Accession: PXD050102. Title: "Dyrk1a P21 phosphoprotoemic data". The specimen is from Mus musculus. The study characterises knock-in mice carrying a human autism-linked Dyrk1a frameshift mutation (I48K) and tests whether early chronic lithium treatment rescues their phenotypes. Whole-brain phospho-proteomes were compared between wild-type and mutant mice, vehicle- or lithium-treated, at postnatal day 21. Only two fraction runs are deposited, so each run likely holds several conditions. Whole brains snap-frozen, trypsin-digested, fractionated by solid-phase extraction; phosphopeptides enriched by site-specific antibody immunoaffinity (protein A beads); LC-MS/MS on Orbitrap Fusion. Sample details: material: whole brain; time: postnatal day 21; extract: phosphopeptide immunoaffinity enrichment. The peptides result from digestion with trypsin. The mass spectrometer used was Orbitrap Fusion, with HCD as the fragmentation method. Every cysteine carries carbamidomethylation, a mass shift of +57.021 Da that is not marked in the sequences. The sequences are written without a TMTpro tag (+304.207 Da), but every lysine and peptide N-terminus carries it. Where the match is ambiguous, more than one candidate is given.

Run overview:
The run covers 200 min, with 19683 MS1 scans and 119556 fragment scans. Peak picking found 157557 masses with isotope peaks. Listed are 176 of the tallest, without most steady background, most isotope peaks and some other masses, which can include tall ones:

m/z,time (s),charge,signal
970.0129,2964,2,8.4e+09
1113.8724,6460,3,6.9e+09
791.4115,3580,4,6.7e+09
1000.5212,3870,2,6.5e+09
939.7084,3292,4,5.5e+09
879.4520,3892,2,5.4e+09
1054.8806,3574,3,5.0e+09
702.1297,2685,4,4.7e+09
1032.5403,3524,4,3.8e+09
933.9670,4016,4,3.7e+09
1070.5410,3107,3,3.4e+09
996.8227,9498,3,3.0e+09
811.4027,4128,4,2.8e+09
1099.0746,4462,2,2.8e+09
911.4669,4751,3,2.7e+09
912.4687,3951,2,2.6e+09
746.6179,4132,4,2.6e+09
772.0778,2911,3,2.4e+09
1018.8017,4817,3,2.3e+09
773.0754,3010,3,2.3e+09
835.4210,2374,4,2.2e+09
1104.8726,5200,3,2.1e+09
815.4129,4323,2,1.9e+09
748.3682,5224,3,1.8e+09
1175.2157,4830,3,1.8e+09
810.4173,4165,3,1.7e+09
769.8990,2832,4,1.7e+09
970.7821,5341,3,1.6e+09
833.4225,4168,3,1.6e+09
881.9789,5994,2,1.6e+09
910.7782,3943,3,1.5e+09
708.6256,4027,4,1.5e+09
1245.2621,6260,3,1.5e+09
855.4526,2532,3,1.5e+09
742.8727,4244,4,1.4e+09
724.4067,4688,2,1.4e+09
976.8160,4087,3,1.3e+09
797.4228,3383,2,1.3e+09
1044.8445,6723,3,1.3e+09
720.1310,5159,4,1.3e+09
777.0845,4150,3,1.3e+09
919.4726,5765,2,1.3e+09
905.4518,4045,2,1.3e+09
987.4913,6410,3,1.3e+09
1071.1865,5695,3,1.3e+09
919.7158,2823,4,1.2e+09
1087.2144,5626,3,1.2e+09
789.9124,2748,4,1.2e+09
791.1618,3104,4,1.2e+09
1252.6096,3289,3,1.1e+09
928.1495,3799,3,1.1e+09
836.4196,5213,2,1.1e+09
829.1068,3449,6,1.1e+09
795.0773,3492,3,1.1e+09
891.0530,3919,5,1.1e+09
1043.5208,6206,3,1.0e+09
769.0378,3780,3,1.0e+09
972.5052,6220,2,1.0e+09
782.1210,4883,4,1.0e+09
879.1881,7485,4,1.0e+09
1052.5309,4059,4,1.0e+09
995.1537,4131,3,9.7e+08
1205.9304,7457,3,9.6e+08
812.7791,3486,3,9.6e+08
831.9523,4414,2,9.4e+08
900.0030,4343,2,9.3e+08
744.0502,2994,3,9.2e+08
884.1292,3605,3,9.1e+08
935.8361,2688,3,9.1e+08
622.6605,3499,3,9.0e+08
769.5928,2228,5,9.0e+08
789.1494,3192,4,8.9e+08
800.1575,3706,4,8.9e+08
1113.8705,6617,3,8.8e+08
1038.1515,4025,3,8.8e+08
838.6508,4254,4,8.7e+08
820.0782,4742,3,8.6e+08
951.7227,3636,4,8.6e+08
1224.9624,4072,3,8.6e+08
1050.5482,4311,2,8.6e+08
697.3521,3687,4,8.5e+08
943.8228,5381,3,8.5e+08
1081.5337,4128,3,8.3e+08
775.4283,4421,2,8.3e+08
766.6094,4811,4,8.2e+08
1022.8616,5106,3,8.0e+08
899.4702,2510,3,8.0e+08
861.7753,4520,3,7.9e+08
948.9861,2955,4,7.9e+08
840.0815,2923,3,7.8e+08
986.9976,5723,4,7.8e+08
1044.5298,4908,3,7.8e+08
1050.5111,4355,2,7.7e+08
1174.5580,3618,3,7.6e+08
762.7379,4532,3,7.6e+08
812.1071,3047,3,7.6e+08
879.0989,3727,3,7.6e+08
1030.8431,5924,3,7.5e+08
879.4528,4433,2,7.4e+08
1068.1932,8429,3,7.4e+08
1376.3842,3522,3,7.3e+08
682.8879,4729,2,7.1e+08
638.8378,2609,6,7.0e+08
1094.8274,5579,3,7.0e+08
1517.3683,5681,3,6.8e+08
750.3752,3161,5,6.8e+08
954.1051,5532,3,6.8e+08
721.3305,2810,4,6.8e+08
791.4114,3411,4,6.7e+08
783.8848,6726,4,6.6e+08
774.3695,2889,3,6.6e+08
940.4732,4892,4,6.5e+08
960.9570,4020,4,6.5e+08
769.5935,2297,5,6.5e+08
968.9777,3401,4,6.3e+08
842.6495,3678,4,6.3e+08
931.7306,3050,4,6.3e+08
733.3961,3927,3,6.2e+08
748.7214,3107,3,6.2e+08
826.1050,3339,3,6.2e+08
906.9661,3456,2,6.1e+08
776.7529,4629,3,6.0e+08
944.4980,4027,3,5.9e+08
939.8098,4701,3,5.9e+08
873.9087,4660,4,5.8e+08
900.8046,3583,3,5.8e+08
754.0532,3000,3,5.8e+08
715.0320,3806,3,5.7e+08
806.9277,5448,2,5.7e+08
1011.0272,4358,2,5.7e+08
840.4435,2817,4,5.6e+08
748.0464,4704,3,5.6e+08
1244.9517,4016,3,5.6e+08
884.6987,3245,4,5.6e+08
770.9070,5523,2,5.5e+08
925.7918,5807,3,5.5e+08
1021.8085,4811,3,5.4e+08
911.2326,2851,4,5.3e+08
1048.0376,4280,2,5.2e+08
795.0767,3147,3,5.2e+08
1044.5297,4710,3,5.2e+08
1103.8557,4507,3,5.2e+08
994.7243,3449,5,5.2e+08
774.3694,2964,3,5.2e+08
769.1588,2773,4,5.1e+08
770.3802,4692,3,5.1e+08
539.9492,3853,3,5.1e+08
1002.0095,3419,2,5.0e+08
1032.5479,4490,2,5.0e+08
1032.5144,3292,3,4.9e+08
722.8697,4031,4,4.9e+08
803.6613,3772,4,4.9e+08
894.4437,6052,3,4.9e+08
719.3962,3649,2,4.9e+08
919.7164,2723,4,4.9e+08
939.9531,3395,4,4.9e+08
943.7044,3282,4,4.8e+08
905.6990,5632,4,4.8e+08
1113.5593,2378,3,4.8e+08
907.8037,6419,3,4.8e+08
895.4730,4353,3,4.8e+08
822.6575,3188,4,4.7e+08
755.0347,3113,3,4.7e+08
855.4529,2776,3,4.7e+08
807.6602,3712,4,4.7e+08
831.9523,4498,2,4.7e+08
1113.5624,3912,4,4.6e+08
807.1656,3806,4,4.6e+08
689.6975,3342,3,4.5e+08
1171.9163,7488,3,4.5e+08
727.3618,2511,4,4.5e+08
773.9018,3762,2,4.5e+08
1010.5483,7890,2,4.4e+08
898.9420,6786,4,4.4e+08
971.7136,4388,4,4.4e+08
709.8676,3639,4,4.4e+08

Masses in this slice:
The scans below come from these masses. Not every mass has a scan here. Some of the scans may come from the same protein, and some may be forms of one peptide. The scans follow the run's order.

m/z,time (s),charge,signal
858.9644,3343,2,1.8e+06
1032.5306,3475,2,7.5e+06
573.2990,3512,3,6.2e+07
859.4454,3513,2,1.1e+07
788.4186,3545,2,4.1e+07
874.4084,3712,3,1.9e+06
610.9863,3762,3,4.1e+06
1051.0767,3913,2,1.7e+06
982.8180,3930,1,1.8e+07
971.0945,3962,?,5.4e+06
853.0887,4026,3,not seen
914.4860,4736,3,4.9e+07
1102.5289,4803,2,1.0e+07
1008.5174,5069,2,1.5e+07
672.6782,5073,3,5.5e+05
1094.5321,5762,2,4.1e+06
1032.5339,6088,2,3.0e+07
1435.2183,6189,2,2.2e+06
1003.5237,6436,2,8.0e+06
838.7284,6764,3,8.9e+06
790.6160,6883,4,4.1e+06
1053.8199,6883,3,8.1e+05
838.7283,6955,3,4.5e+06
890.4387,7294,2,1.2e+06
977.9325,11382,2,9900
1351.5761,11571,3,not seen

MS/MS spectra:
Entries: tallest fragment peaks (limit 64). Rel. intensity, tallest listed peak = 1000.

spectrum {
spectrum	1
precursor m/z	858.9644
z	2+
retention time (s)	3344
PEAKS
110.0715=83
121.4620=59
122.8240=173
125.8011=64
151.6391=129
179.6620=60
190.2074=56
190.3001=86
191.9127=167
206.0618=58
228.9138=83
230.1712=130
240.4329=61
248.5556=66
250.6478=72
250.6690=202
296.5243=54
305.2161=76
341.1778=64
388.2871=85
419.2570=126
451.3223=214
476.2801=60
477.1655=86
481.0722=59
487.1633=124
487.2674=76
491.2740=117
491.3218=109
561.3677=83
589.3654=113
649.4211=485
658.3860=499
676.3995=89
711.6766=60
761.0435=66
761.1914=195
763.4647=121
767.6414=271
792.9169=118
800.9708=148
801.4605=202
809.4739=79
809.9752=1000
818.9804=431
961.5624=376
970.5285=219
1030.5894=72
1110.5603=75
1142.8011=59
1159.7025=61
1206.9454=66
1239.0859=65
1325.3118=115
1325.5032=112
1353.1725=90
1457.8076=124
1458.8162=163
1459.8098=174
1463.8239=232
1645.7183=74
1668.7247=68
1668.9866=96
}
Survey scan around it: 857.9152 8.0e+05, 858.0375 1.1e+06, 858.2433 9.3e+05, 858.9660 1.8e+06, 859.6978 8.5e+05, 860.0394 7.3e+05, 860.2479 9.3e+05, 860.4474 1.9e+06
Suggested sequence: NGIS(+79.97)PTNPTK, probability 0.99
Annotation: prec-H3PO4++ (809.9752) | b4-H3PO4 (658.3860) | y3 (649.4211) | y6 (961.5624) | b7-H3PO4 (970.5285) | y1 (451.3223) | b1 (419.2570) | y4 (763.4647) | b3 (589.3654) | a3 (561.3677) | whole tag (305.2161) | y7-H2O (1110.5603) | y7-H3PO4 (1030.5894) | b2 (476.2801)

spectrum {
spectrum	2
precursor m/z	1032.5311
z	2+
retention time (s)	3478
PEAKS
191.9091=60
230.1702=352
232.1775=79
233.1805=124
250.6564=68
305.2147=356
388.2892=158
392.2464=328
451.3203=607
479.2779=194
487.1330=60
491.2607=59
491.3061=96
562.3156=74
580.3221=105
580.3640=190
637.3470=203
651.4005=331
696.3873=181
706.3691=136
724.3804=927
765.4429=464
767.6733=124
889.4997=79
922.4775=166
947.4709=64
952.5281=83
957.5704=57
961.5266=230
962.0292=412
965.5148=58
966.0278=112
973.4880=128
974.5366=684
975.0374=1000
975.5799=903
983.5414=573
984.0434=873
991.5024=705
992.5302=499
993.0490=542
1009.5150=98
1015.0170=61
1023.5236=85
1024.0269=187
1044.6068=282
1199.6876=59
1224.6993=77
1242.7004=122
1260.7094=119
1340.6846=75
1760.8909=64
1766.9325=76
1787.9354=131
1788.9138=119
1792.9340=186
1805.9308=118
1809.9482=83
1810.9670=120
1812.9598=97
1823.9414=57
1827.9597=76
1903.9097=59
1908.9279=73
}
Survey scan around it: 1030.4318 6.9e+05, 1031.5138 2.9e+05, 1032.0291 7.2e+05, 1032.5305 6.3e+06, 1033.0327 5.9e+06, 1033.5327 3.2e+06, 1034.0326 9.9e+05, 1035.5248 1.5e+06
Suggested sequence: SSTGSPTS(+79.97)PINAEK, probability 0.99
Annotation: b5 (724.3804) | y6 (975.5799) | prec-H3PO4++ 13C (984.0434) | b8-H3PO4 (991.5024) | y1 (451.3203) | prec-H3PO4++ (983.5414) | y4 (765.4429) | whole tag (305.2147) | y3 (651.4005) | b1 (392.2464) | y7-H3PO4 (1044.6068) | b4 (637.3470) | b2 (479.2779) | y2 (580.3640) | prec-H2O++ 13C (1024.0269) | a5 (696.3873) | b7 (922.4775) | b5-H2O (706.3691) | y9-H3PO4 (1242.7004) | b3 (580.3221) | prec-H2O++ (1023.5236) | y9 (1340.6846) | b3-H2O (562.3156) | y6-H2O (957.5704)

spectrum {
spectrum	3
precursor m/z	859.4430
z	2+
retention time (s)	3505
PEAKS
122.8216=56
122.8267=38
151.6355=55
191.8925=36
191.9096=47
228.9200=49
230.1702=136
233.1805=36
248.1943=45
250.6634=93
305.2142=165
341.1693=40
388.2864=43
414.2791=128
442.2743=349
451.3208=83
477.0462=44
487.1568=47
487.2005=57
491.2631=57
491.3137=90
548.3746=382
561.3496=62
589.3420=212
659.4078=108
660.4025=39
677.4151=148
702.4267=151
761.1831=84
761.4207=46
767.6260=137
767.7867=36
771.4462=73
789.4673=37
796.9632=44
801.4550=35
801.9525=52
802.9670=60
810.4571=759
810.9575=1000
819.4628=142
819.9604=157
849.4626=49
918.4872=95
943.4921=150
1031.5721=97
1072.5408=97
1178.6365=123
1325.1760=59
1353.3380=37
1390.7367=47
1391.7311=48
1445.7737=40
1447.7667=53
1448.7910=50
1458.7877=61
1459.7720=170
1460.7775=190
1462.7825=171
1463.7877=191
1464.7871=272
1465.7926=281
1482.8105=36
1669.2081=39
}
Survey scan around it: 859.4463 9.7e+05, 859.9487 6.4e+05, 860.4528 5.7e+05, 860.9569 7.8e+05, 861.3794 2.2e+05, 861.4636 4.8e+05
Suggested sequence: HFIS(+79.97)GDEPK, probability 0.99
Annotation: prec-H3PO4++ 13C (810.9575) | prec-H3PO4++ (810.4571) | y2 (548.3746) | b1 (442.2743) | b2 (589.3420) | whole tag (305.2142) | b3 (702.4267) | b6-H3PO4 (943.4921) | y3 (677.4151) | a1 (414.2791) | y8-H3PO4 (1178.6365) | y3-H2O (659.4078) | y7-H3PO4 (1031.5721) | b7-H3PO4 (1072.5408) | y6-H3PO4 (918.4872) | y1 (451.3208) | b4-H3PO4 (771.4462) | a2 (561.3496) | y5 (849.4626)

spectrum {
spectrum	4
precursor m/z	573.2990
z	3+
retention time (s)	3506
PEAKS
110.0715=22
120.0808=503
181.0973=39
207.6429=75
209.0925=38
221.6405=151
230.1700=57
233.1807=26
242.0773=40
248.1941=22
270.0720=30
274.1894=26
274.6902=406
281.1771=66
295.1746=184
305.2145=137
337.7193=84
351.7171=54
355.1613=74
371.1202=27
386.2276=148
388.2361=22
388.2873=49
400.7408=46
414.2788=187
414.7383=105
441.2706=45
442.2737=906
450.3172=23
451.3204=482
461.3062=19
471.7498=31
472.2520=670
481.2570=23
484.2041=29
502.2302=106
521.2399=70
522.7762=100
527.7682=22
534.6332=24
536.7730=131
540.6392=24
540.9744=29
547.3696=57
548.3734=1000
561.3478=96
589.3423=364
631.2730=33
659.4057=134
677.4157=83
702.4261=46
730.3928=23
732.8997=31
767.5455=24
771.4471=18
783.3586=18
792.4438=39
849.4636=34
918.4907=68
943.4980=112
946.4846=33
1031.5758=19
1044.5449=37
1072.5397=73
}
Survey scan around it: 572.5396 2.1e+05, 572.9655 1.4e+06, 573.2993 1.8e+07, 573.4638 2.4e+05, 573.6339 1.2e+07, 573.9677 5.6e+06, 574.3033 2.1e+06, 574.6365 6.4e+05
Same neutral mass as scan 3, at another charge and at about the same time. The peaks in common include that scan's b1, b2, b3, y1, y2, y3 and y5.
Suggested sequence: HFIS(+79.97)GDEPK, probability 0.99
Annotation: y2 (548.3734) | b1 (442.2737) | b6-H3PO4++ (472.2520) | Imm-F (120.0808) | y1 (451.3204) | y2++ (274.6902) | b2 (589.3423) | a1 (414.2788) | b2++ (295.1746) | b1++ (221.6405) | b4-H3PO4++ (386.2276) | whole tag (305.2145) | y3-H2O (659.4057) | b7-H3PO4++ (536.7730) | b6-H3PO4 (943.4980) | b5-H3PO4++ (414.7383) | a2 (561.3478) | y3 (677.4157) | b7-H3PO4 (1072.5397) | b6++ (521.2399) | y6-H3PO4 (918.4907) | b3++ (351.7171) | b3 (702.4261) | y4 (792.4438) | y5 (849.4636) | prec-H3PO4+++ 13C (540.9744) | prec-H3PO4+++ (540.6392) | Imm-H (110.0715) | y7-H3PO4 (1031.5758) | b4-H3PO4 (771.4471)

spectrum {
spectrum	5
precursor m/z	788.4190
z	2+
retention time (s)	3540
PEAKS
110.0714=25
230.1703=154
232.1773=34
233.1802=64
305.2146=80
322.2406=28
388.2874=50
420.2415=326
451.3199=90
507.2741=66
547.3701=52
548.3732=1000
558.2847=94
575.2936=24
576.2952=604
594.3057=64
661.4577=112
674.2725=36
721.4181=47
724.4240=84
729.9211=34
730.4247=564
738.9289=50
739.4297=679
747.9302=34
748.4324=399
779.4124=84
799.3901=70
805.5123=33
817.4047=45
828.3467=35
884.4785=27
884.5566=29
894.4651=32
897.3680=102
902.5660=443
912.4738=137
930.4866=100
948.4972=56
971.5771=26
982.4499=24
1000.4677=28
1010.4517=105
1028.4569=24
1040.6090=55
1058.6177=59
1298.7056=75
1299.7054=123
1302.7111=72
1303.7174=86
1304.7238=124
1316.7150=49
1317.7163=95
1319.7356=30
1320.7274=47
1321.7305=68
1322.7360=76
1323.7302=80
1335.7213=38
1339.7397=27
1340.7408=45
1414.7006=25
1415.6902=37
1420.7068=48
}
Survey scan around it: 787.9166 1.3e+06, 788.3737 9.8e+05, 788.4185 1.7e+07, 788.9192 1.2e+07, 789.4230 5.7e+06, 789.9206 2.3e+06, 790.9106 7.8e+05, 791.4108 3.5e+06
Suggested sequence: DSS(+79.97)PGSLPK, probability 0.99
Annotation: y2 (548.3732) | prec-H3PO4++ (739.4297) | b3-H3PO4 (576.2952) | y6 (902.5660) | b1 (420.2415) | y3 (661.4577) | b7-H2O (1010.4517) | b6-H2O (897.3680) | b7-H3PO4 (930.4866) | y1 (451.3199) | prec-H2O++ (779.4124) | whole tag (305.2146) | b2 (507.2741) | y8-H3PO4 (1058.6177) | b6-H3PO4 (817.4047) | b3 (674.2725) | b5 (828.3467) | y5 (805.5123) | y6-H2O (884.5566) | a7 (1000.4677) | y7-H3PO4 (971.5771) | b7 (1028.4569)

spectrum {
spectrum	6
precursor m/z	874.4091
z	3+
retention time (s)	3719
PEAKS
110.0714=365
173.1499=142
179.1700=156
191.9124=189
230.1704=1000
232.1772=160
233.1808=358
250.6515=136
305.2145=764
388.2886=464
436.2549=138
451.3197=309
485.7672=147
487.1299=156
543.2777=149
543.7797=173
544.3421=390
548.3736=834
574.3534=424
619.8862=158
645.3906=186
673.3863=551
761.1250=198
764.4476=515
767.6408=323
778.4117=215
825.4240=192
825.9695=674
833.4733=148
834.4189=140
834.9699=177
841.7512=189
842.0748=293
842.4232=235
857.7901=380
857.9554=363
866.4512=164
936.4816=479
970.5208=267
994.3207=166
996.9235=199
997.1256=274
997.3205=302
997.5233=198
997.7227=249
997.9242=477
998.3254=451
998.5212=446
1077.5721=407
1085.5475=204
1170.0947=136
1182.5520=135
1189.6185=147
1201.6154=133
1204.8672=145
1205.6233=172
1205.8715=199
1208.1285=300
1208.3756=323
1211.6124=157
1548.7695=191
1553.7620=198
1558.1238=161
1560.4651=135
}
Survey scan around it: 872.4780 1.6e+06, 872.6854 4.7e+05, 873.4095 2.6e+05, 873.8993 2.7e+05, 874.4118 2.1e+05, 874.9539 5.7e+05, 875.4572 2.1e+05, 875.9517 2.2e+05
Suggested sequence: MQVDSAPCCLSHS(+79.97)PESK, probability 0.90
Annotation: whole tag (305.2145) | y4 (764.4476) | b6 (936.4816) | Imm-H (110.0714) | y1 (451.3197) | y6-H3PO4 (970.5208) | b4 (778.4117) | prec-H3PO4+++ (841.7512) | y5-H3PO4 (833.4733) | y6-H3PO4++ (485.7672) | b1 (436.2549)

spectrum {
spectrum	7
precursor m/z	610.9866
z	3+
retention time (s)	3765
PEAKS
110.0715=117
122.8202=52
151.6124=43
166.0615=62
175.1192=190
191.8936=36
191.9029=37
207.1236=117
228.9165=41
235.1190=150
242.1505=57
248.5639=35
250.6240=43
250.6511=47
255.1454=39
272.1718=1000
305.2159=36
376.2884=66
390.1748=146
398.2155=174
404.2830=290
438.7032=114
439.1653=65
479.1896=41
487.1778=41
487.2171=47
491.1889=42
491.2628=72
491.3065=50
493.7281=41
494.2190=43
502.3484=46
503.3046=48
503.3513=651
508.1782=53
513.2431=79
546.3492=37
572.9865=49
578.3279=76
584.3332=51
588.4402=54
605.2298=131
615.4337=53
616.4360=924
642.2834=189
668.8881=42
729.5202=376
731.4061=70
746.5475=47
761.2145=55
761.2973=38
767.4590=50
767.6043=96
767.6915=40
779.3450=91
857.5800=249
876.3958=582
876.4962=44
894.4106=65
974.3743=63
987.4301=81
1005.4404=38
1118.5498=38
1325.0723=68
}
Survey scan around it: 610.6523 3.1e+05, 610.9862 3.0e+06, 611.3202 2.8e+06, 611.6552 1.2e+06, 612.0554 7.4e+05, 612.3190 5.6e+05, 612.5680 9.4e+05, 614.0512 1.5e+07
Suggested sequence: VVIIQPHEDGS(+79.97)PR, probability 0.99
Annotation: y2 (272.1718) | b3 (616.4360) | b2 (503.3513) | y8-H3PO4 (876.3958) | b4 (729.5202) | b1 (404.2830) | b5 (857.5800) | y1 (175.1192) | y6-H3PO4 (642.2834) | y4-H3PO4 (398.2155) | int. PH (235.1190) | y7-H3PO4++ (390.1748) | int. PH-CO (207.1236) | Imm-H (110.0715) | y8-H3PO4++ (438.7032) | y7-H3PO4 (779.3450) | y5-H3PO4 (513.2431) | prec-H3PO4+++ (578.3279) | b11-H3PO4++ (731.4061) | a1 (376.2884) | y8 (974.3743) | int. IQ (242.1505) | a3 (588.4402) | int. PHED (479.1896) | y2-NH3 (255.1454) | b7++ (546.3492) | whole tag (305.2159)

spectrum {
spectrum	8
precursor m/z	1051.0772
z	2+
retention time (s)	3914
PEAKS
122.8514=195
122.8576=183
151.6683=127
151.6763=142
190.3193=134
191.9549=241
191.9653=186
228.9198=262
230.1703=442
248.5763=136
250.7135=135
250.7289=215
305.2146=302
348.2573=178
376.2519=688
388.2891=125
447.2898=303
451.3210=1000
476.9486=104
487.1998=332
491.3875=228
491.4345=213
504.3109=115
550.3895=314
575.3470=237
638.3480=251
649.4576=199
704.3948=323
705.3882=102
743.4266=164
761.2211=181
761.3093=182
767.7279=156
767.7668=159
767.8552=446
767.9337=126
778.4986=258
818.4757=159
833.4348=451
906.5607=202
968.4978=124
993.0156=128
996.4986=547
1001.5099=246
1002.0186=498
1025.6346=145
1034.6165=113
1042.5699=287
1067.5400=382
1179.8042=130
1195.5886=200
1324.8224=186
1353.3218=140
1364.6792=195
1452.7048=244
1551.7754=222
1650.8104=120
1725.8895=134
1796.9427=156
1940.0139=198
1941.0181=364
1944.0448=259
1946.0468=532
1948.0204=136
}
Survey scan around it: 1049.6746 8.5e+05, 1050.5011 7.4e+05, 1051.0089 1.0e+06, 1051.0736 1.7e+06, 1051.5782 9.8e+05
Suggested sequence: AAGAEEYAQQEVVK, probability 0.99
Annotation: y1 (451.3210) | b1 (376.2519) | b7 (996.4986) | b6 (833.4348) | b8 (1067.5400) | b5 (704.3948) | y2 (550.3895) | b2 (447.2898) | whole tag (305.2146) | prec-NH3++ (1042.5699) | y4 (778.4986) | b11 (1452.7048) | b4 (575.3470) | b12 (1551.7754) | y5 (906.5607) | b9 (1195.5886) | y3 (649.4576) | a1 (348.2573) | y13 (1725.8895) | a7 (968.4978) | b13 (1650.8104) | b3 (504.3109) | y6 (1034.6165)

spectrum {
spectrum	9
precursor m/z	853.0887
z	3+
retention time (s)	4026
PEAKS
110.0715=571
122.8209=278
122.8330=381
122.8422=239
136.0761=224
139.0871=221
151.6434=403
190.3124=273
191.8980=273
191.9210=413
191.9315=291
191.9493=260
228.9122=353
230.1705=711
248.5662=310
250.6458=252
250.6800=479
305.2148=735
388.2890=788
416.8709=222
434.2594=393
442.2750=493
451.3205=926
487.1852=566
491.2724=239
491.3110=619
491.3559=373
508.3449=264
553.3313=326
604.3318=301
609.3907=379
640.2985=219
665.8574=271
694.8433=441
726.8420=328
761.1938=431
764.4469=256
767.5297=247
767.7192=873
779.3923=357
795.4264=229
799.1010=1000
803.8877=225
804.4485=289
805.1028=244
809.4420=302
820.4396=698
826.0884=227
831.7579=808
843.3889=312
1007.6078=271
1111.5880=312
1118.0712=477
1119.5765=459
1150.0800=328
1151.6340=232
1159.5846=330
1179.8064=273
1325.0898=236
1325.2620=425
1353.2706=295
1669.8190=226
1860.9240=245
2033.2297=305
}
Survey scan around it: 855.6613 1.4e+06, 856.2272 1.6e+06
Suggested sequence: EFM(+15.99)DTPGERS(+79.97)PSTLTGK, probability 0.70; else EFM(+15.99)DT(+79.97)PGERSPSTLTGK, probability 0.20
Localization is not certain.
Annotation for the leading candidate: y1 (451.3205) | prec-CH4SO+++ (831.7579) | whole tag (305.2148) | y2-NH3 (491.3110) | b1 (434.2594) | y3 (609.3907) | b4-CH4SO (779.3923) | b10-H3PO4++ (726.8420) | a2 (553.3313) | b4 (843.3889) | y7 (1007.6078) | y9++ (665.8574) | y2 (508.3449)

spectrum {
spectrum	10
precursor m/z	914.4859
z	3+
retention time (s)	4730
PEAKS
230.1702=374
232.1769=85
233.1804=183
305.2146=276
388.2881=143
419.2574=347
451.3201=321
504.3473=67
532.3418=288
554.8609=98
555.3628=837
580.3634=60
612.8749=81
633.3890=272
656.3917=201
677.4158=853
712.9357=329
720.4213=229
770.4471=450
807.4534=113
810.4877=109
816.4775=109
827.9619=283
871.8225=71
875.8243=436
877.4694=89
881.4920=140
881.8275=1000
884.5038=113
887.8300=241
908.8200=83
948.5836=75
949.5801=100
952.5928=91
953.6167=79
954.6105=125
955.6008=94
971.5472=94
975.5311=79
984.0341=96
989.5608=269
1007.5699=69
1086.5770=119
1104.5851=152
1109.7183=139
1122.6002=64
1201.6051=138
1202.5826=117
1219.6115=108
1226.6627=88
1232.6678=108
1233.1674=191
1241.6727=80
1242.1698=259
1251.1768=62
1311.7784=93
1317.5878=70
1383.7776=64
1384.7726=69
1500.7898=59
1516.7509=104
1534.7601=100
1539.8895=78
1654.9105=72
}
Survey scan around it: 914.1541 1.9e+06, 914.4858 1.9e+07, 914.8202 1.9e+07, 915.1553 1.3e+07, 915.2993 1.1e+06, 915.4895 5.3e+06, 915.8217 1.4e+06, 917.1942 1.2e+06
Suggested sequence: no confident match

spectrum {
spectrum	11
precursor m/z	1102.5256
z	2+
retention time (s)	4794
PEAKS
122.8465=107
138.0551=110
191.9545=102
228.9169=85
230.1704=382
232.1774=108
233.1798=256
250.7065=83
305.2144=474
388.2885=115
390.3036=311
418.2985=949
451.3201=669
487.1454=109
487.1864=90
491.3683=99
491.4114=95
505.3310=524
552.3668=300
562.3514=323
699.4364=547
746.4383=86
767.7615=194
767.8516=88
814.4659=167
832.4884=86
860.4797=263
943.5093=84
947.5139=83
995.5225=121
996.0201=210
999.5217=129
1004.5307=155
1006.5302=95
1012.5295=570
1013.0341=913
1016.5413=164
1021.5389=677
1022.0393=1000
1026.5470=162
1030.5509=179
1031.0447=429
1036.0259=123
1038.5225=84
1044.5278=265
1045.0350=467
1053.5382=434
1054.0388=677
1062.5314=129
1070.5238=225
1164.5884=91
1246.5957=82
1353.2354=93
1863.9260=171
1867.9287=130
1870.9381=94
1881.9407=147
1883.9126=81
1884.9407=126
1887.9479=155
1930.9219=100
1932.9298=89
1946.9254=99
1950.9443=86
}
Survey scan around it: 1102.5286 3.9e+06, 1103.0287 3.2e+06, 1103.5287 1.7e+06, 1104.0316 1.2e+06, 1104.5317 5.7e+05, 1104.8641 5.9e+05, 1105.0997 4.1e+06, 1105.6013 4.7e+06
Suggested sequence: LSGPSNSS(+79.97)M(+15.99)EDFTK, probability 0.90; else LSGPSNS(+79.97)SM(+15.99)EDFTK, probability 0.05
Localization is not certain.
Annotation for the leading candidate: b1 (418.2985) | prec-H3PO4++ 13C (1054.0388) | y1 (451.3201) | y3 (699.4364) | b2 (505.3310) | whole tag (305.2144) | prec-H3PO4++ (1053.5382) | b3 (562.3514) | a1 (390.3036) | y2 (552.3668) | b6 (860.4797) | prec-CH4SO++ (1070.5238) | y4 (814.4659) | b8-H3PO4 (1016.5413) | y6-CH4SO (1026.5470) | b5 (746.4383) | a6 (832.4884) | y5 (943.5093) | b7 (947.5139) | y8-H3PO4 (1246.5957)

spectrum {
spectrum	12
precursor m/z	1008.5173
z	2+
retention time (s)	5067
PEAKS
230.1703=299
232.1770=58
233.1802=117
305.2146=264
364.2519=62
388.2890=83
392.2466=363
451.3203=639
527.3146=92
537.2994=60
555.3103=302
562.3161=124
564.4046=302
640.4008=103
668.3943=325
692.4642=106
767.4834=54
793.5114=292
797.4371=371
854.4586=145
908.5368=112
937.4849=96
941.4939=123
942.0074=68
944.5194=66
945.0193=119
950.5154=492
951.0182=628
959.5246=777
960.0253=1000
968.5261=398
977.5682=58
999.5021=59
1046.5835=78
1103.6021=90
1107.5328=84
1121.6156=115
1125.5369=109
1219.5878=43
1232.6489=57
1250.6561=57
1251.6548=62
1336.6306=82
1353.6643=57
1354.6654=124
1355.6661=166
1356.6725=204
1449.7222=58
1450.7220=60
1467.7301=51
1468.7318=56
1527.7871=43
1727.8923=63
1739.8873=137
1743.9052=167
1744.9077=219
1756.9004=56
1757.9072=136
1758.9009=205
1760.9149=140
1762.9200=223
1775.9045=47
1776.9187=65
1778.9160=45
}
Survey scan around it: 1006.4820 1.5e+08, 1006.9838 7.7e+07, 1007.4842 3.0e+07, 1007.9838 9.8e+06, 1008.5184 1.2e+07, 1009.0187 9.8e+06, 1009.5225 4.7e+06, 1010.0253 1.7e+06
Suggested sequence: SYLEGSS(+79.97)DTQLK, probability 0.98
Annotation: prec-H3PO4++ 13C (960.0253) | prec-H3PO4++ (959.5246) | y1 (451.3203) | b4 (797.4371) | b1 (392.2466) | b3 (668.3943) | y2 (564.4046) | b2 (555.3103) | y4 (793.5114) | whole tag (305.2146) | b5 (854.4586) | b6 (941.4939) | y8-H3PO4 (1121.6156) | y5 (908.5368) | b8-H3PO4 (1125.5369) | y3 (692.4642) | a3 (640.4008) | a2 (527.3146) | a1 (364.2519) | y9-H3PO4 13C (1251.6548) | b2-H2O (537.2994) | prec-H2O++ (999.5021) | y6-H3PO4 (977.5682) | y9-H3PO4 (1250.6561) | b11-H3PO4 13C (1468.7318) | b11-H3PO4 (1467.7301) | y8 (1219.5878)

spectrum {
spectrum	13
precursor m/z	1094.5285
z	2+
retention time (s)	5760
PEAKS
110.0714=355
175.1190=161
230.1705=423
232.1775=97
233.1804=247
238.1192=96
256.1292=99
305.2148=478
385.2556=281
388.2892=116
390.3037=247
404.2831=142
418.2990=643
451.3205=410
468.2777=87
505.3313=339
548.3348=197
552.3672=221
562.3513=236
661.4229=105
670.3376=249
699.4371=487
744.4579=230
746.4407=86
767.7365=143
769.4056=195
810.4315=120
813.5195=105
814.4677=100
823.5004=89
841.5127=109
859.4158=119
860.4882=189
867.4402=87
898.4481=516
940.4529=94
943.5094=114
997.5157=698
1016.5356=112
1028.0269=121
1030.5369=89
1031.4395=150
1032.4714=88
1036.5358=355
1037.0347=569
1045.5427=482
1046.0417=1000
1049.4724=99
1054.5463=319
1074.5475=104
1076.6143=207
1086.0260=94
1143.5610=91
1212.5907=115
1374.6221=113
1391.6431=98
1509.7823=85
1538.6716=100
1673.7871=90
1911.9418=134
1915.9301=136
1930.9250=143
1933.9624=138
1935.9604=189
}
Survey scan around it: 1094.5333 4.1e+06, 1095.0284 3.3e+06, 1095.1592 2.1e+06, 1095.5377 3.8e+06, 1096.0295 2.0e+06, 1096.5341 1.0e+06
Relative to scan 11, this peptide measures about 15.99 Da lighter. The peaks in common include scan 11's b3, b5, b6, y1, y2, y3, y4 and y5.
Suggested sequence: LSGPSNSS(+79.97)MEDFTK, probability 0.80; else LSGPSNS(+79.97)SMEDFTK, probability 0.15
Localization is not certain.
Annotation for the leading candidate: prec-H3PO4++ 13C (1046.0417) | b1 (418.2990) | y3 (699.4371) | prec-H3PO4++ (1045.5427) | whole tag (305.2148) | y1 (451.3205) | b2 (505.3313) | a1 (390.3037) | b3 (562.3513) | y2 (552.3672) | b6 (860.4882) | y5 (943.5094) | b8-H3PO4 (1016.5356) | y6 (1074.5475) | y4 (814.4677) | b11-H3PO4 (1391.6431) | prec-NH3++ (1086.0260) | y7-H3PO4 (1143.5610) | b5 (746.4407)

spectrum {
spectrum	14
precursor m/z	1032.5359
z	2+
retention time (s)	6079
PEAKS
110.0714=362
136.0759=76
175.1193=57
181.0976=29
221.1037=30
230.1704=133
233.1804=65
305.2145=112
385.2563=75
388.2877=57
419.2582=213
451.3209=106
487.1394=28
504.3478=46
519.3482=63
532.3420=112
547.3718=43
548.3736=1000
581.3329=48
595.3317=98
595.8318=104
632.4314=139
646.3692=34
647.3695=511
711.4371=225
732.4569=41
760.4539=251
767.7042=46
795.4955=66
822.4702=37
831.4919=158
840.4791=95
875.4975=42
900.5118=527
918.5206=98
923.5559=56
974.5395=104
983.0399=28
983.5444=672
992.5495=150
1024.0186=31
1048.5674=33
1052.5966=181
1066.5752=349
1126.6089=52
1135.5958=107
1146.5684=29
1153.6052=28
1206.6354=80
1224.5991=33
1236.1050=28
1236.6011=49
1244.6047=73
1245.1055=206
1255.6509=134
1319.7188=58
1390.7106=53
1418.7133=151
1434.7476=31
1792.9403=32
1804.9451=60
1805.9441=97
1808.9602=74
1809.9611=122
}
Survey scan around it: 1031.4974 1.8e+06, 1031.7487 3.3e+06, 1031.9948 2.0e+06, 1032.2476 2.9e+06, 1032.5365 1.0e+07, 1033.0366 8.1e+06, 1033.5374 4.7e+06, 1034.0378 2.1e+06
Suggested sequence: NLDLAS(+79.97)PEEYPK, probability 0.99
Annotation: y2 (548.3736) | prec-H3PO4++ (983.5444) | b6-H3PO4 (900.5118) | b3 (647.3695) | y6 (1066.5752) | b4 (760.4539) | y3 (711.4371) | b1 (419.2582) | b5 (831.4919) | b10-H3PO4 (1418.7133) | b9-H3PO4 (1255.6509) | b2 (532.3420) | whole tag (305.2145) | y7-H3PO4 (1135.5958) | y1 (451.3209) | y4 (840.4791) | y8-H3PO4 (1206.6354) | Imm-Y (136.0759) | y9-H3PO4 (1319.7188) | b8-H3PO4 (1126.6089) | a2 (504.3478) | a4 (732.4569) | y4-H2O (822.4702) | y6-H2O (1048.5674) | y10-H3PO4 (1434.7476) | prec-NH3++ (1024.0186)

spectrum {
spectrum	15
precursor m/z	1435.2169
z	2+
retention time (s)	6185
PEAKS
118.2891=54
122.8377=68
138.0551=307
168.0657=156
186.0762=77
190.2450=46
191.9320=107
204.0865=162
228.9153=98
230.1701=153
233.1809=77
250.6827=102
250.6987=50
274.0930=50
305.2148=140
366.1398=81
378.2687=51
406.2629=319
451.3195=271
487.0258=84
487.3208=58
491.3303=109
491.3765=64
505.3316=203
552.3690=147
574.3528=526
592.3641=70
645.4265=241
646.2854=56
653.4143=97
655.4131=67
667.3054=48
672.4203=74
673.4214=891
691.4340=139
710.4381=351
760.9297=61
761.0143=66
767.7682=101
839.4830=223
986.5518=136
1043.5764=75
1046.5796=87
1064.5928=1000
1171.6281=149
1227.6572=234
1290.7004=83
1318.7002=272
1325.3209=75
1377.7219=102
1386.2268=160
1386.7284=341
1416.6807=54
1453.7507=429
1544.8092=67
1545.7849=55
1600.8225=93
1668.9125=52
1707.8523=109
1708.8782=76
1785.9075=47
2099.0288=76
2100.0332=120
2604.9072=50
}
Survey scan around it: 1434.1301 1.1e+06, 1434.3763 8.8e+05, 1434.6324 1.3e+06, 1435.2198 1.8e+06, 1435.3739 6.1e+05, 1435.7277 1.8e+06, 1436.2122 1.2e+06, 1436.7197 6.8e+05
Suggested sequence: TVSVPS(+79.97)EGQFPEYPQEGTTK, probability 0.75; else TVS(+79.97)VPSEGQFPEYPQEGTTK, probability 0.20
Localization is not certain.
Annotation for the leading candidate: y7 (1064.5928) | b4-H2O (673.4214) | b3-H2O (574.3528) | y10 (1453.7507) | y4 (710.4381) | prec-H3PO4++ 13C (1386.7284) | b1 (406.2629) | b10-H3PO4 (1318.7002) | y1 (451.3195) | y8 (1227.6572) | y5 (839.4830) | b2 (505.3316) | prec-H3PO4++ (1386.2268) | b9-H3PO4 (1171.6281) | y2 (552.3690) | whole tag (305.2148) | b4 (691.4340) | b7-H3PO4 (986.5518) | b13-H3PO4 (1707.8523) | y3 (653.4143) | y11 (1600.8225) | y7-H2O (1046.5796) | b8-H3PO4 (1043.5764) | b3 (592.3641) | b2-H2O (487.3208) | b10 (1416.6807) | a1 (378.2687) | y13 (1785.9075)

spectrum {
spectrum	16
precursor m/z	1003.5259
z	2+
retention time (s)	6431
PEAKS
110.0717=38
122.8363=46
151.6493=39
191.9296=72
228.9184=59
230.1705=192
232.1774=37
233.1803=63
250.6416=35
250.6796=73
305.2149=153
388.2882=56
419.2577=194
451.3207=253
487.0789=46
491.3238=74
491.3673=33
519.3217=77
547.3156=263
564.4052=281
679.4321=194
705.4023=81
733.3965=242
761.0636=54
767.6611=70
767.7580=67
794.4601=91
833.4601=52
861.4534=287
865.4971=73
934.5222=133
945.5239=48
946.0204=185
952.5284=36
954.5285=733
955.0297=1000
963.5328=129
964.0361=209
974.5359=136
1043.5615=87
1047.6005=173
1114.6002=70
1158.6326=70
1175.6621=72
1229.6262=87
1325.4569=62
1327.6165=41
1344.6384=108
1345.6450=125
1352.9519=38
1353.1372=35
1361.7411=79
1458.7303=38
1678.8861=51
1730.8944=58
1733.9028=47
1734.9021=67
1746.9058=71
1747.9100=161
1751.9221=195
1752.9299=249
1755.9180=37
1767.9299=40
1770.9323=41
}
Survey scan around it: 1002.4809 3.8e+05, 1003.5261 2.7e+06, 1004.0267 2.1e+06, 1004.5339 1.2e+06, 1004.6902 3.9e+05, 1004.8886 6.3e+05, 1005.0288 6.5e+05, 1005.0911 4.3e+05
Suggested sequence: NQWQLS(+79.97)ADDLK, probability 0.90
Annotation: prec-H3PO4++ 13C (955.0297) | prec-H3PO4++ (954.5285) | b4 (861.4534) | y2 (564.4052) | b2 (547.3156) | y1 (451.3207) | b3 (733.3965) | y3 (679.4321) | b1 (419.2577) | y7-H3PO4 (1047.6005) | whole tag (305.2149) | b5 (974.5359) | y6-H3PO4 (934.5222) | y4 (794.4601) | b8-H3PO4 (1229.6262) | b6-H3PO4 (1043.5615) | a3 (705.4023) | y9-H3PO4 (1361.7411) | a2 (519.3217) | y5 (865.4971) | y8-H3PO4 (1175.6621) | b7-H3PO4 (1114.6002) | a4 (833.4601)

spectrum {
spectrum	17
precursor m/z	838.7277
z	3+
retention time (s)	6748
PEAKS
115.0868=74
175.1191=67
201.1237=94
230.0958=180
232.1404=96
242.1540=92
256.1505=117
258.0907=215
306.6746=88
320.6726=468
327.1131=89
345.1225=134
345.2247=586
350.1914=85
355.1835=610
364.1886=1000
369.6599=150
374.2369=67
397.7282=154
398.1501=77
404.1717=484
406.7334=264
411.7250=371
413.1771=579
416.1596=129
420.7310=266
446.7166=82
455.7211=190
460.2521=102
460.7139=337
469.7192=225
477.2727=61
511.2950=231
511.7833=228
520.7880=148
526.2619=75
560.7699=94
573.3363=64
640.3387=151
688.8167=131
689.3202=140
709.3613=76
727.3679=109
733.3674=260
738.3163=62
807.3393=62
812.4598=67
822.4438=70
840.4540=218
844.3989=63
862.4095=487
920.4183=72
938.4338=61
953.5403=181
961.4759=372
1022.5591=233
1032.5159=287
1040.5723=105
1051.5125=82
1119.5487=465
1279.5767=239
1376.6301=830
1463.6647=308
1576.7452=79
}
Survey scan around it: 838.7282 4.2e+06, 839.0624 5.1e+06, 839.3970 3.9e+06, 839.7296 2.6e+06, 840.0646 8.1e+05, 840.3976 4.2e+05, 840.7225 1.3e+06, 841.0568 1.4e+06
Suggested sequence: S(+79.97)HESLLSPCSAVECLDLGR, probability 0.99
Annotation: b4-H3PO4++ (364.1886) | y12 (1376.6301) | y3 (345.2247) | b4++ (413.1771) | y7 (862.4095) | b4-H2O++ (404.1717) | b3-H3PO4++ (320.6726) | y10 (1119.5487) | y8 (961.4759) | b5-H2O++ (460.7139) | y13 (1463.6647) | y9 (1032.5159) | b5-H3PO4++ (420.7310) | y6 (733.3674) | y11 (1279.5767) | b2-H3PO4 (511.2950) | b5++ (469.7192) | b5-H3PO4 (840.4540) | int. PC (258.0907) | b6-H3PO4 (953.5403) | int. PC-CO (230.0958) | b3-H3PO4 (640.3387) | b3++ (369.6599) | b7-H3PO4++ (520.7880) | b9-H2O++ (689.3202) | int. SPC (345.1225) | y12++ (688.8167) | int. PCSA (416.1596) | b2-H3PO4++ (256.1505) | b4-H3PO4 (727.3679) | b7-H3PO4 (1040.5723) | y4 (460.2521) | y2 (232.1404) | b7-H2O++ (560.7699) | int. SL (201.1237) | int. SPC-H2O (327.1131) | b6 (1051.5125) | y14 (1576.7452) | b6++ (526.2619) | b5-H2O (920.4183) | y1 (175.1191) | y5 (573.3363) | y7-H2O (844.3989) | b4-H2O (807.3393) | b3 (738.3163) | b6-H3PO4++ (477.2727) | b5 (938.4338)

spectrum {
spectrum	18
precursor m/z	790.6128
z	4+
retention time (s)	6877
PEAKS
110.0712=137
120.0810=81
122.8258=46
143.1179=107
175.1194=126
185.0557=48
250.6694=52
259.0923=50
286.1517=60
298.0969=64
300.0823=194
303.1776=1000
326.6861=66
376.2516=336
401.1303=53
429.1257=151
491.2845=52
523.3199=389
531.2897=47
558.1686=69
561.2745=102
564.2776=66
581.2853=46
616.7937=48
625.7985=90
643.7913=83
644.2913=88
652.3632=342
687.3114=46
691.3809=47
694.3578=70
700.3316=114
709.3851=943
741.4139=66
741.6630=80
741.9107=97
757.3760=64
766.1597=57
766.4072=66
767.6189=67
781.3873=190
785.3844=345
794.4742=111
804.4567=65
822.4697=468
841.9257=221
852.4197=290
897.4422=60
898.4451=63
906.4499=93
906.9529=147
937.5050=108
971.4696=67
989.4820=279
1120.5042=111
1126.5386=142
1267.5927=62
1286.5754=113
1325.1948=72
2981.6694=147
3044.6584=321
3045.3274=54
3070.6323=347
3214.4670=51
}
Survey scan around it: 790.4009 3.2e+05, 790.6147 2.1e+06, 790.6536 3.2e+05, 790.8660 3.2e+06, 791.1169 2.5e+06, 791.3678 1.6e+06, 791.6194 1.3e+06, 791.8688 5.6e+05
Suggested sequence: AFEGLDS(+79.97)DEELGLLCHHASYLDQR, probability 0.99
Annotation: y2 (303.1776) | b4 (709.3851) | b5 (822.4697) | b2 (523.3199) | y13++ (785.3844) | b3 (652.3632) | b1 (376.2516) | y7 (852.4197) | y8 (989.4820) | y14++ (841.9257) | y6 (781.3873) | y15++ 13C (906.9529) | y9 (1126.5386) | Imm-H (110.0712) | y1 (175.1194) | y11++ (700.3316) | y10 (1286.5754) | y19-H3PO4++ (1120.5042) | a5 (794.4742) | b6 (937.5050) | y15++ (906.4499) | y10++ 13C (644.2913) | y10++ (643.7913) | Imm-F (120.0810) | y18+++ (741.6630) | y5 (694.3578) | y8-H2O (971.4696) | b5-H2O (804.4567) | int. CH (298.0969) | y2-NH3 (286.1517) | y15-H2O++ (897.4422) | int. EE (259.0923) | y4 (531.2897) | b4-H2O (691.3809)

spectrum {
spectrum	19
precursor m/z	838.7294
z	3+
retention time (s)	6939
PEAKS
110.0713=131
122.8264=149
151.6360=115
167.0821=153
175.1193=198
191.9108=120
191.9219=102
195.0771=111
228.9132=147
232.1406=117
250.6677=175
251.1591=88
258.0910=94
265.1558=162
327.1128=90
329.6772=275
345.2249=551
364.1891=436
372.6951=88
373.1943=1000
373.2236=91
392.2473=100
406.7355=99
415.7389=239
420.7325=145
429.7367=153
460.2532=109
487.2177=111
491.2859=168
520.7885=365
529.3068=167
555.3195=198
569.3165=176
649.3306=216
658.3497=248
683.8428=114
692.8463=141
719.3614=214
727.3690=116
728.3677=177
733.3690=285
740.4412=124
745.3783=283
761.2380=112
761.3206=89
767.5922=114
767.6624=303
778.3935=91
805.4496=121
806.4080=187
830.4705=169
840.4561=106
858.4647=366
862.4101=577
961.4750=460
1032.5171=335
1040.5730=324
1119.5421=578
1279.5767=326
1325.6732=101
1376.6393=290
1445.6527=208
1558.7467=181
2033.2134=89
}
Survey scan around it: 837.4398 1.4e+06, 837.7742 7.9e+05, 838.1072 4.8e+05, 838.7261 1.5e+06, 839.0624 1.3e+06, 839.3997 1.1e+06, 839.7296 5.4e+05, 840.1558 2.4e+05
Same precursor as scan 17, but 3 min later. A modification may sit on another residue here, which would move the fragments between the two sites. Recurring here: that scan's y4, y6, y7, y8, y9, y10, y11 and y12.
Suggested sequence: SHESLLS(+79.97)PCSAVECLDLGR, probability 0.99
Annotation: b4++ (373.1943) | y10 (1119.5421) | y7 (862.4101) | y3 (345.2249) | y8 (961.4750) | b4-H2O++ (364.1891) | b5 (858.4647) | b7-H3PO4++ (520.7885) | y9 (1032.5171) | y11 (1279.5767) | b7-H3PO4 (1040.5730) | y12 (1376.6393) | y6 (733.3690) | b4 (745.3783) | b3++ (329.6772) | b3 (658.3497) | b9-H3PO4++ (649.3306) | y13-H3PO4 (1445.6527) | y1 (175.1193) | y14-H3PO4 (1558.7467) | b11-H3PO4++ (728.3677) | b8-H3PO4++ (569.3165) | a5 (830.4705) | b2 (529.3068) | b2++ (265.1558) | b5++ (429.7367) | b5-H2O++ (420.7325) | b10-H3PO4++ (692.8463) | Imm-H (110.0713) | y2 (232.1406) | b4-H2O (727.3690) | y4 (460.2532) | b5-H2O (840.4561) | b1 (392.2473) | int. PC (258.0910)

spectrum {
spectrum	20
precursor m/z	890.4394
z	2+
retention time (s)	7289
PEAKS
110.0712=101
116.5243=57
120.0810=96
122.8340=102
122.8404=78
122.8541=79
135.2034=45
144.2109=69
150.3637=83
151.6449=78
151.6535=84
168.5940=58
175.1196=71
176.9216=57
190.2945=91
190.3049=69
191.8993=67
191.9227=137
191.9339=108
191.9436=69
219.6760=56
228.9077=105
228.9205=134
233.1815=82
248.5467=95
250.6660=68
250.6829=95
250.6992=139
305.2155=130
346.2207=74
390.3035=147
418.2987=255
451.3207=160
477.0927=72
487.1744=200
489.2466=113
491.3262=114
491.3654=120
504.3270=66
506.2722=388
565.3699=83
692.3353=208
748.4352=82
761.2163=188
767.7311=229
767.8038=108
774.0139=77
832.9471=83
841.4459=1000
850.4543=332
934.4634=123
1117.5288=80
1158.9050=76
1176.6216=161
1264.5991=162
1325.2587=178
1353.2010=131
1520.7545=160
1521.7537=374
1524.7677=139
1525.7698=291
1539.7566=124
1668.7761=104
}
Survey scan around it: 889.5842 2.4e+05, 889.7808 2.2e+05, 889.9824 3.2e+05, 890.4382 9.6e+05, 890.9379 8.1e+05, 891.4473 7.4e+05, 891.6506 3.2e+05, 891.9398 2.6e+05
Suggested sequence: IFNS(+79.97)LEGEPSFR, probability 0.90
Annotation: prec-H3PO4++ (841.4459) | y4 (506.2722) | b1 (418.2987) | y6 (692.3353) | y11-H3PO4 (1264.5991) | b8-H3PO4 (1176.6216) | a1 (390.3035) | whole tag (305.2155) | y8 (934.4634) | y4-NH3 (489.2466) | Imm-F (120.0810) | b2 (565.3699) | b4-H3PO4 (748.4352) | y10-H3PO4 (1117.5288) | y1 (175.1196)

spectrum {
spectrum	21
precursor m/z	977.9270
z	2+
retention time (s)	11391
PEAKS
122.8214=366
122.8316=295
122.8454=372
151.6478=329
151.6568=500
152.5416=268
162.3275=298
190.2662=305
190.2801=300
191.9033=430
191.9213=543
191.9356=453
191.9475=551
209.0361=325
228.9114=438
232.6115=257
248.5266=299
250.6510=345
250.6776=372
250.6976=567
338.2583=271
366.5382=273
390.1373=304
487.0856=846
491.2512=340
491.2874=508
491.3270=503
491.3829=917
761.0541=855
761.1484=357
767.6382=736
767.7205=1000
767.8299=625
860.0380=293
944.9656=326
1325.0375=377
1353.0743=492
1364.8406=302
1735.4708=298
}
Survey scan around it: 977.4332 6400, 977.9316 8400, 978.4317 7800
Suggested sequence: no peptide assigned

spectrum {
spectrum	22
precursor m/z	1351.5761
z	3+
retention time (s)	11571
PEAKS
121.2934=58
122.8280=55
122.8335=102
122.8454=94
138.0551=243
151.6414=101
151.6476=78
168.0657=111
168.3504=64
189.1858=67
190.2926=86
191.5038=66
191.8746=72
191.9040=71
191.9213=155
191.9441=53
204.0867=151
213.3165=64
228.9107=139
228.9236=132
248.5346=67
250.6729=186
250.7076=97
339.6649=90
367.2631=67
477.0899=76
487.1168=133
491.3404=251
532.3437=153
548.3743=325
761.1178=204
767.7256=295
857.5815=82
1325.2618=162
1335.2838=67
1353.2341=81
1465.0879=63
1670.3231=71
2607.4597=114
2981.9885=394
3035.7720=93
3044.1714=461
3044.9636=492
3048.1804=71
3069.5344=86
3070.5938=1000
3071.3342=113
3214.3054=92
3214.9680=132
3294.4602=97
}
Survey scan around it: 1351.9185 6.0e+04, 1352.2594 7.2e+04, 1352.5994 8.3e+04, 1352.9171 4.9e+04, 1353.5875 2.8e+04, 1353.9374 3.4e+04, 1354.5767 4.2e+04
Suggested sequence: no peptide assigned

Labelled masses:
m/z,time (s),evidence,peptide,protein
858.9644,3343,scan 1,NGIS(+79.97)PTNPTK,Rasal2
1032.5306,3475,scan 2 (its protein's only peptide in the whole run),SSTGSPTS(+79.97)PINAEK,Mylk (rests on one peptide)
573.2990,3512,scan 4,HFIS(+79.97)GDEPK,Cnp
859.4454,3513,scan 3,HFIS(+79.97)GDEPK,Cnp
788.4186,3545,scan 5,DSS(+79.97)PGSLPK,Ddx20
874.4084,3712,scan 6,MQVDSAPCCLSHS(+79.97)PESK,Exph5
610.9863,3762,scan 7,VVIIQPHEDGS(+79.97)PR,Sipa1l2
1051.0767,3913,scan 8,AAGAEEYAQQEVVK,Cnp
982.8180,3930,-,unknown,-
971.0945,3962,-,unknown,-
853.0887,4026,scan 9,EFM(+15.99)DTPGERS(+79.97)PSTLTGK (site uncertain),Sipa1l2
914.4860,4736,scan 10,unknown,-
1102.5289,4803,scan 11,LSGPSNSS(+79.97)M(+15.99)EDFTK (site uncertain),Rasal2
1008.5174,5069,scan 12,SYLEGSS(+79.97)DTQLK,Ddx20
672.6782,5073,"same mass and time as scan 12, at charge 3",SYLEGSS(+79.97)DTQLK,Ddx20
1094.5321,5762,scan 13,LSGPSNSS(+79.97)MEDFTK (site uncertain),Rasal2
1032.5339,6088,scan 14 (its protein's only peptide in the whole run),NLDLAS(+79.97)PEEYPK,Pals1 (rests on one peptide)
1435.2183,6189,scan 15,TVSVPS(+79.97)EGQFPEYPQEGTTK (site uncertain),Rasal2
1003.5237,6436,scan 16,NQWQLS(+79.97)ADDLK,Cnp
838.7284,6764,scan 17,S(+79.97)HESLLSPCSAVECLDLGR,Rasal2
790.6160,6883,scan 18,AFEGLDS(+79.97)DEELGLLCHHASYLDQR,Sipa1l2
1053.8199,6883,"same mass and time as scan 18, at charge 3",AFEGLDS(+79.97)DEELGLLCHHASYLDQR,Sipa1l2
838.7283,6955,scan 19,SHESLLS(+79.97)PCSAVECLDLGR,Rasal2
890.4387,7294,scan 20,IFNS(+79.97)LEGEPSFR,Exph5
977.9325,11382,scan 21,unknown,-
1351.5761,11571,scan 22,unknown,-

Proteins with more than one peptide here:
- Scans 1, 11, 13, 15, 17 and 19: 4 peptides of RAS protein activator like 2 (Rasal2, E9PW37). These scans cover residues 131-150, 236-254, 970-983 and 1263-1272 of its 1286 residues.
- Scans 3, 4, 8 and 16: 3 peptides of 2',3'-cyclic-nucleotide 3'-phosphodiesterase (Cnp, P16330). These scans cover residues 164-174, 224-232 and 261-274 of its 420 residues.
- Scans 5 and 12: 2 peptides of Probable ATP-dependent RNA helicase DDX20 (Ddx20, Q9JJY4). These scans cover residues 567-575 and 673-684 of its 825 residues.
- Scans 6 and 20: 2 peptides of Exophilin-5 (Exph5, Q0VAV2). These scans cover residues 1153-1164 and 1305-1321 of its 1960 residues.
- Scans 7, 9 and 18: 3 peptides of Signal-induced proliferation-associated 1-like protein 2 (Sipa1l2, Q80TE4). These scans cover residues 1020-1032, 1585-1608 and 1641-1657 of its 1722 residues.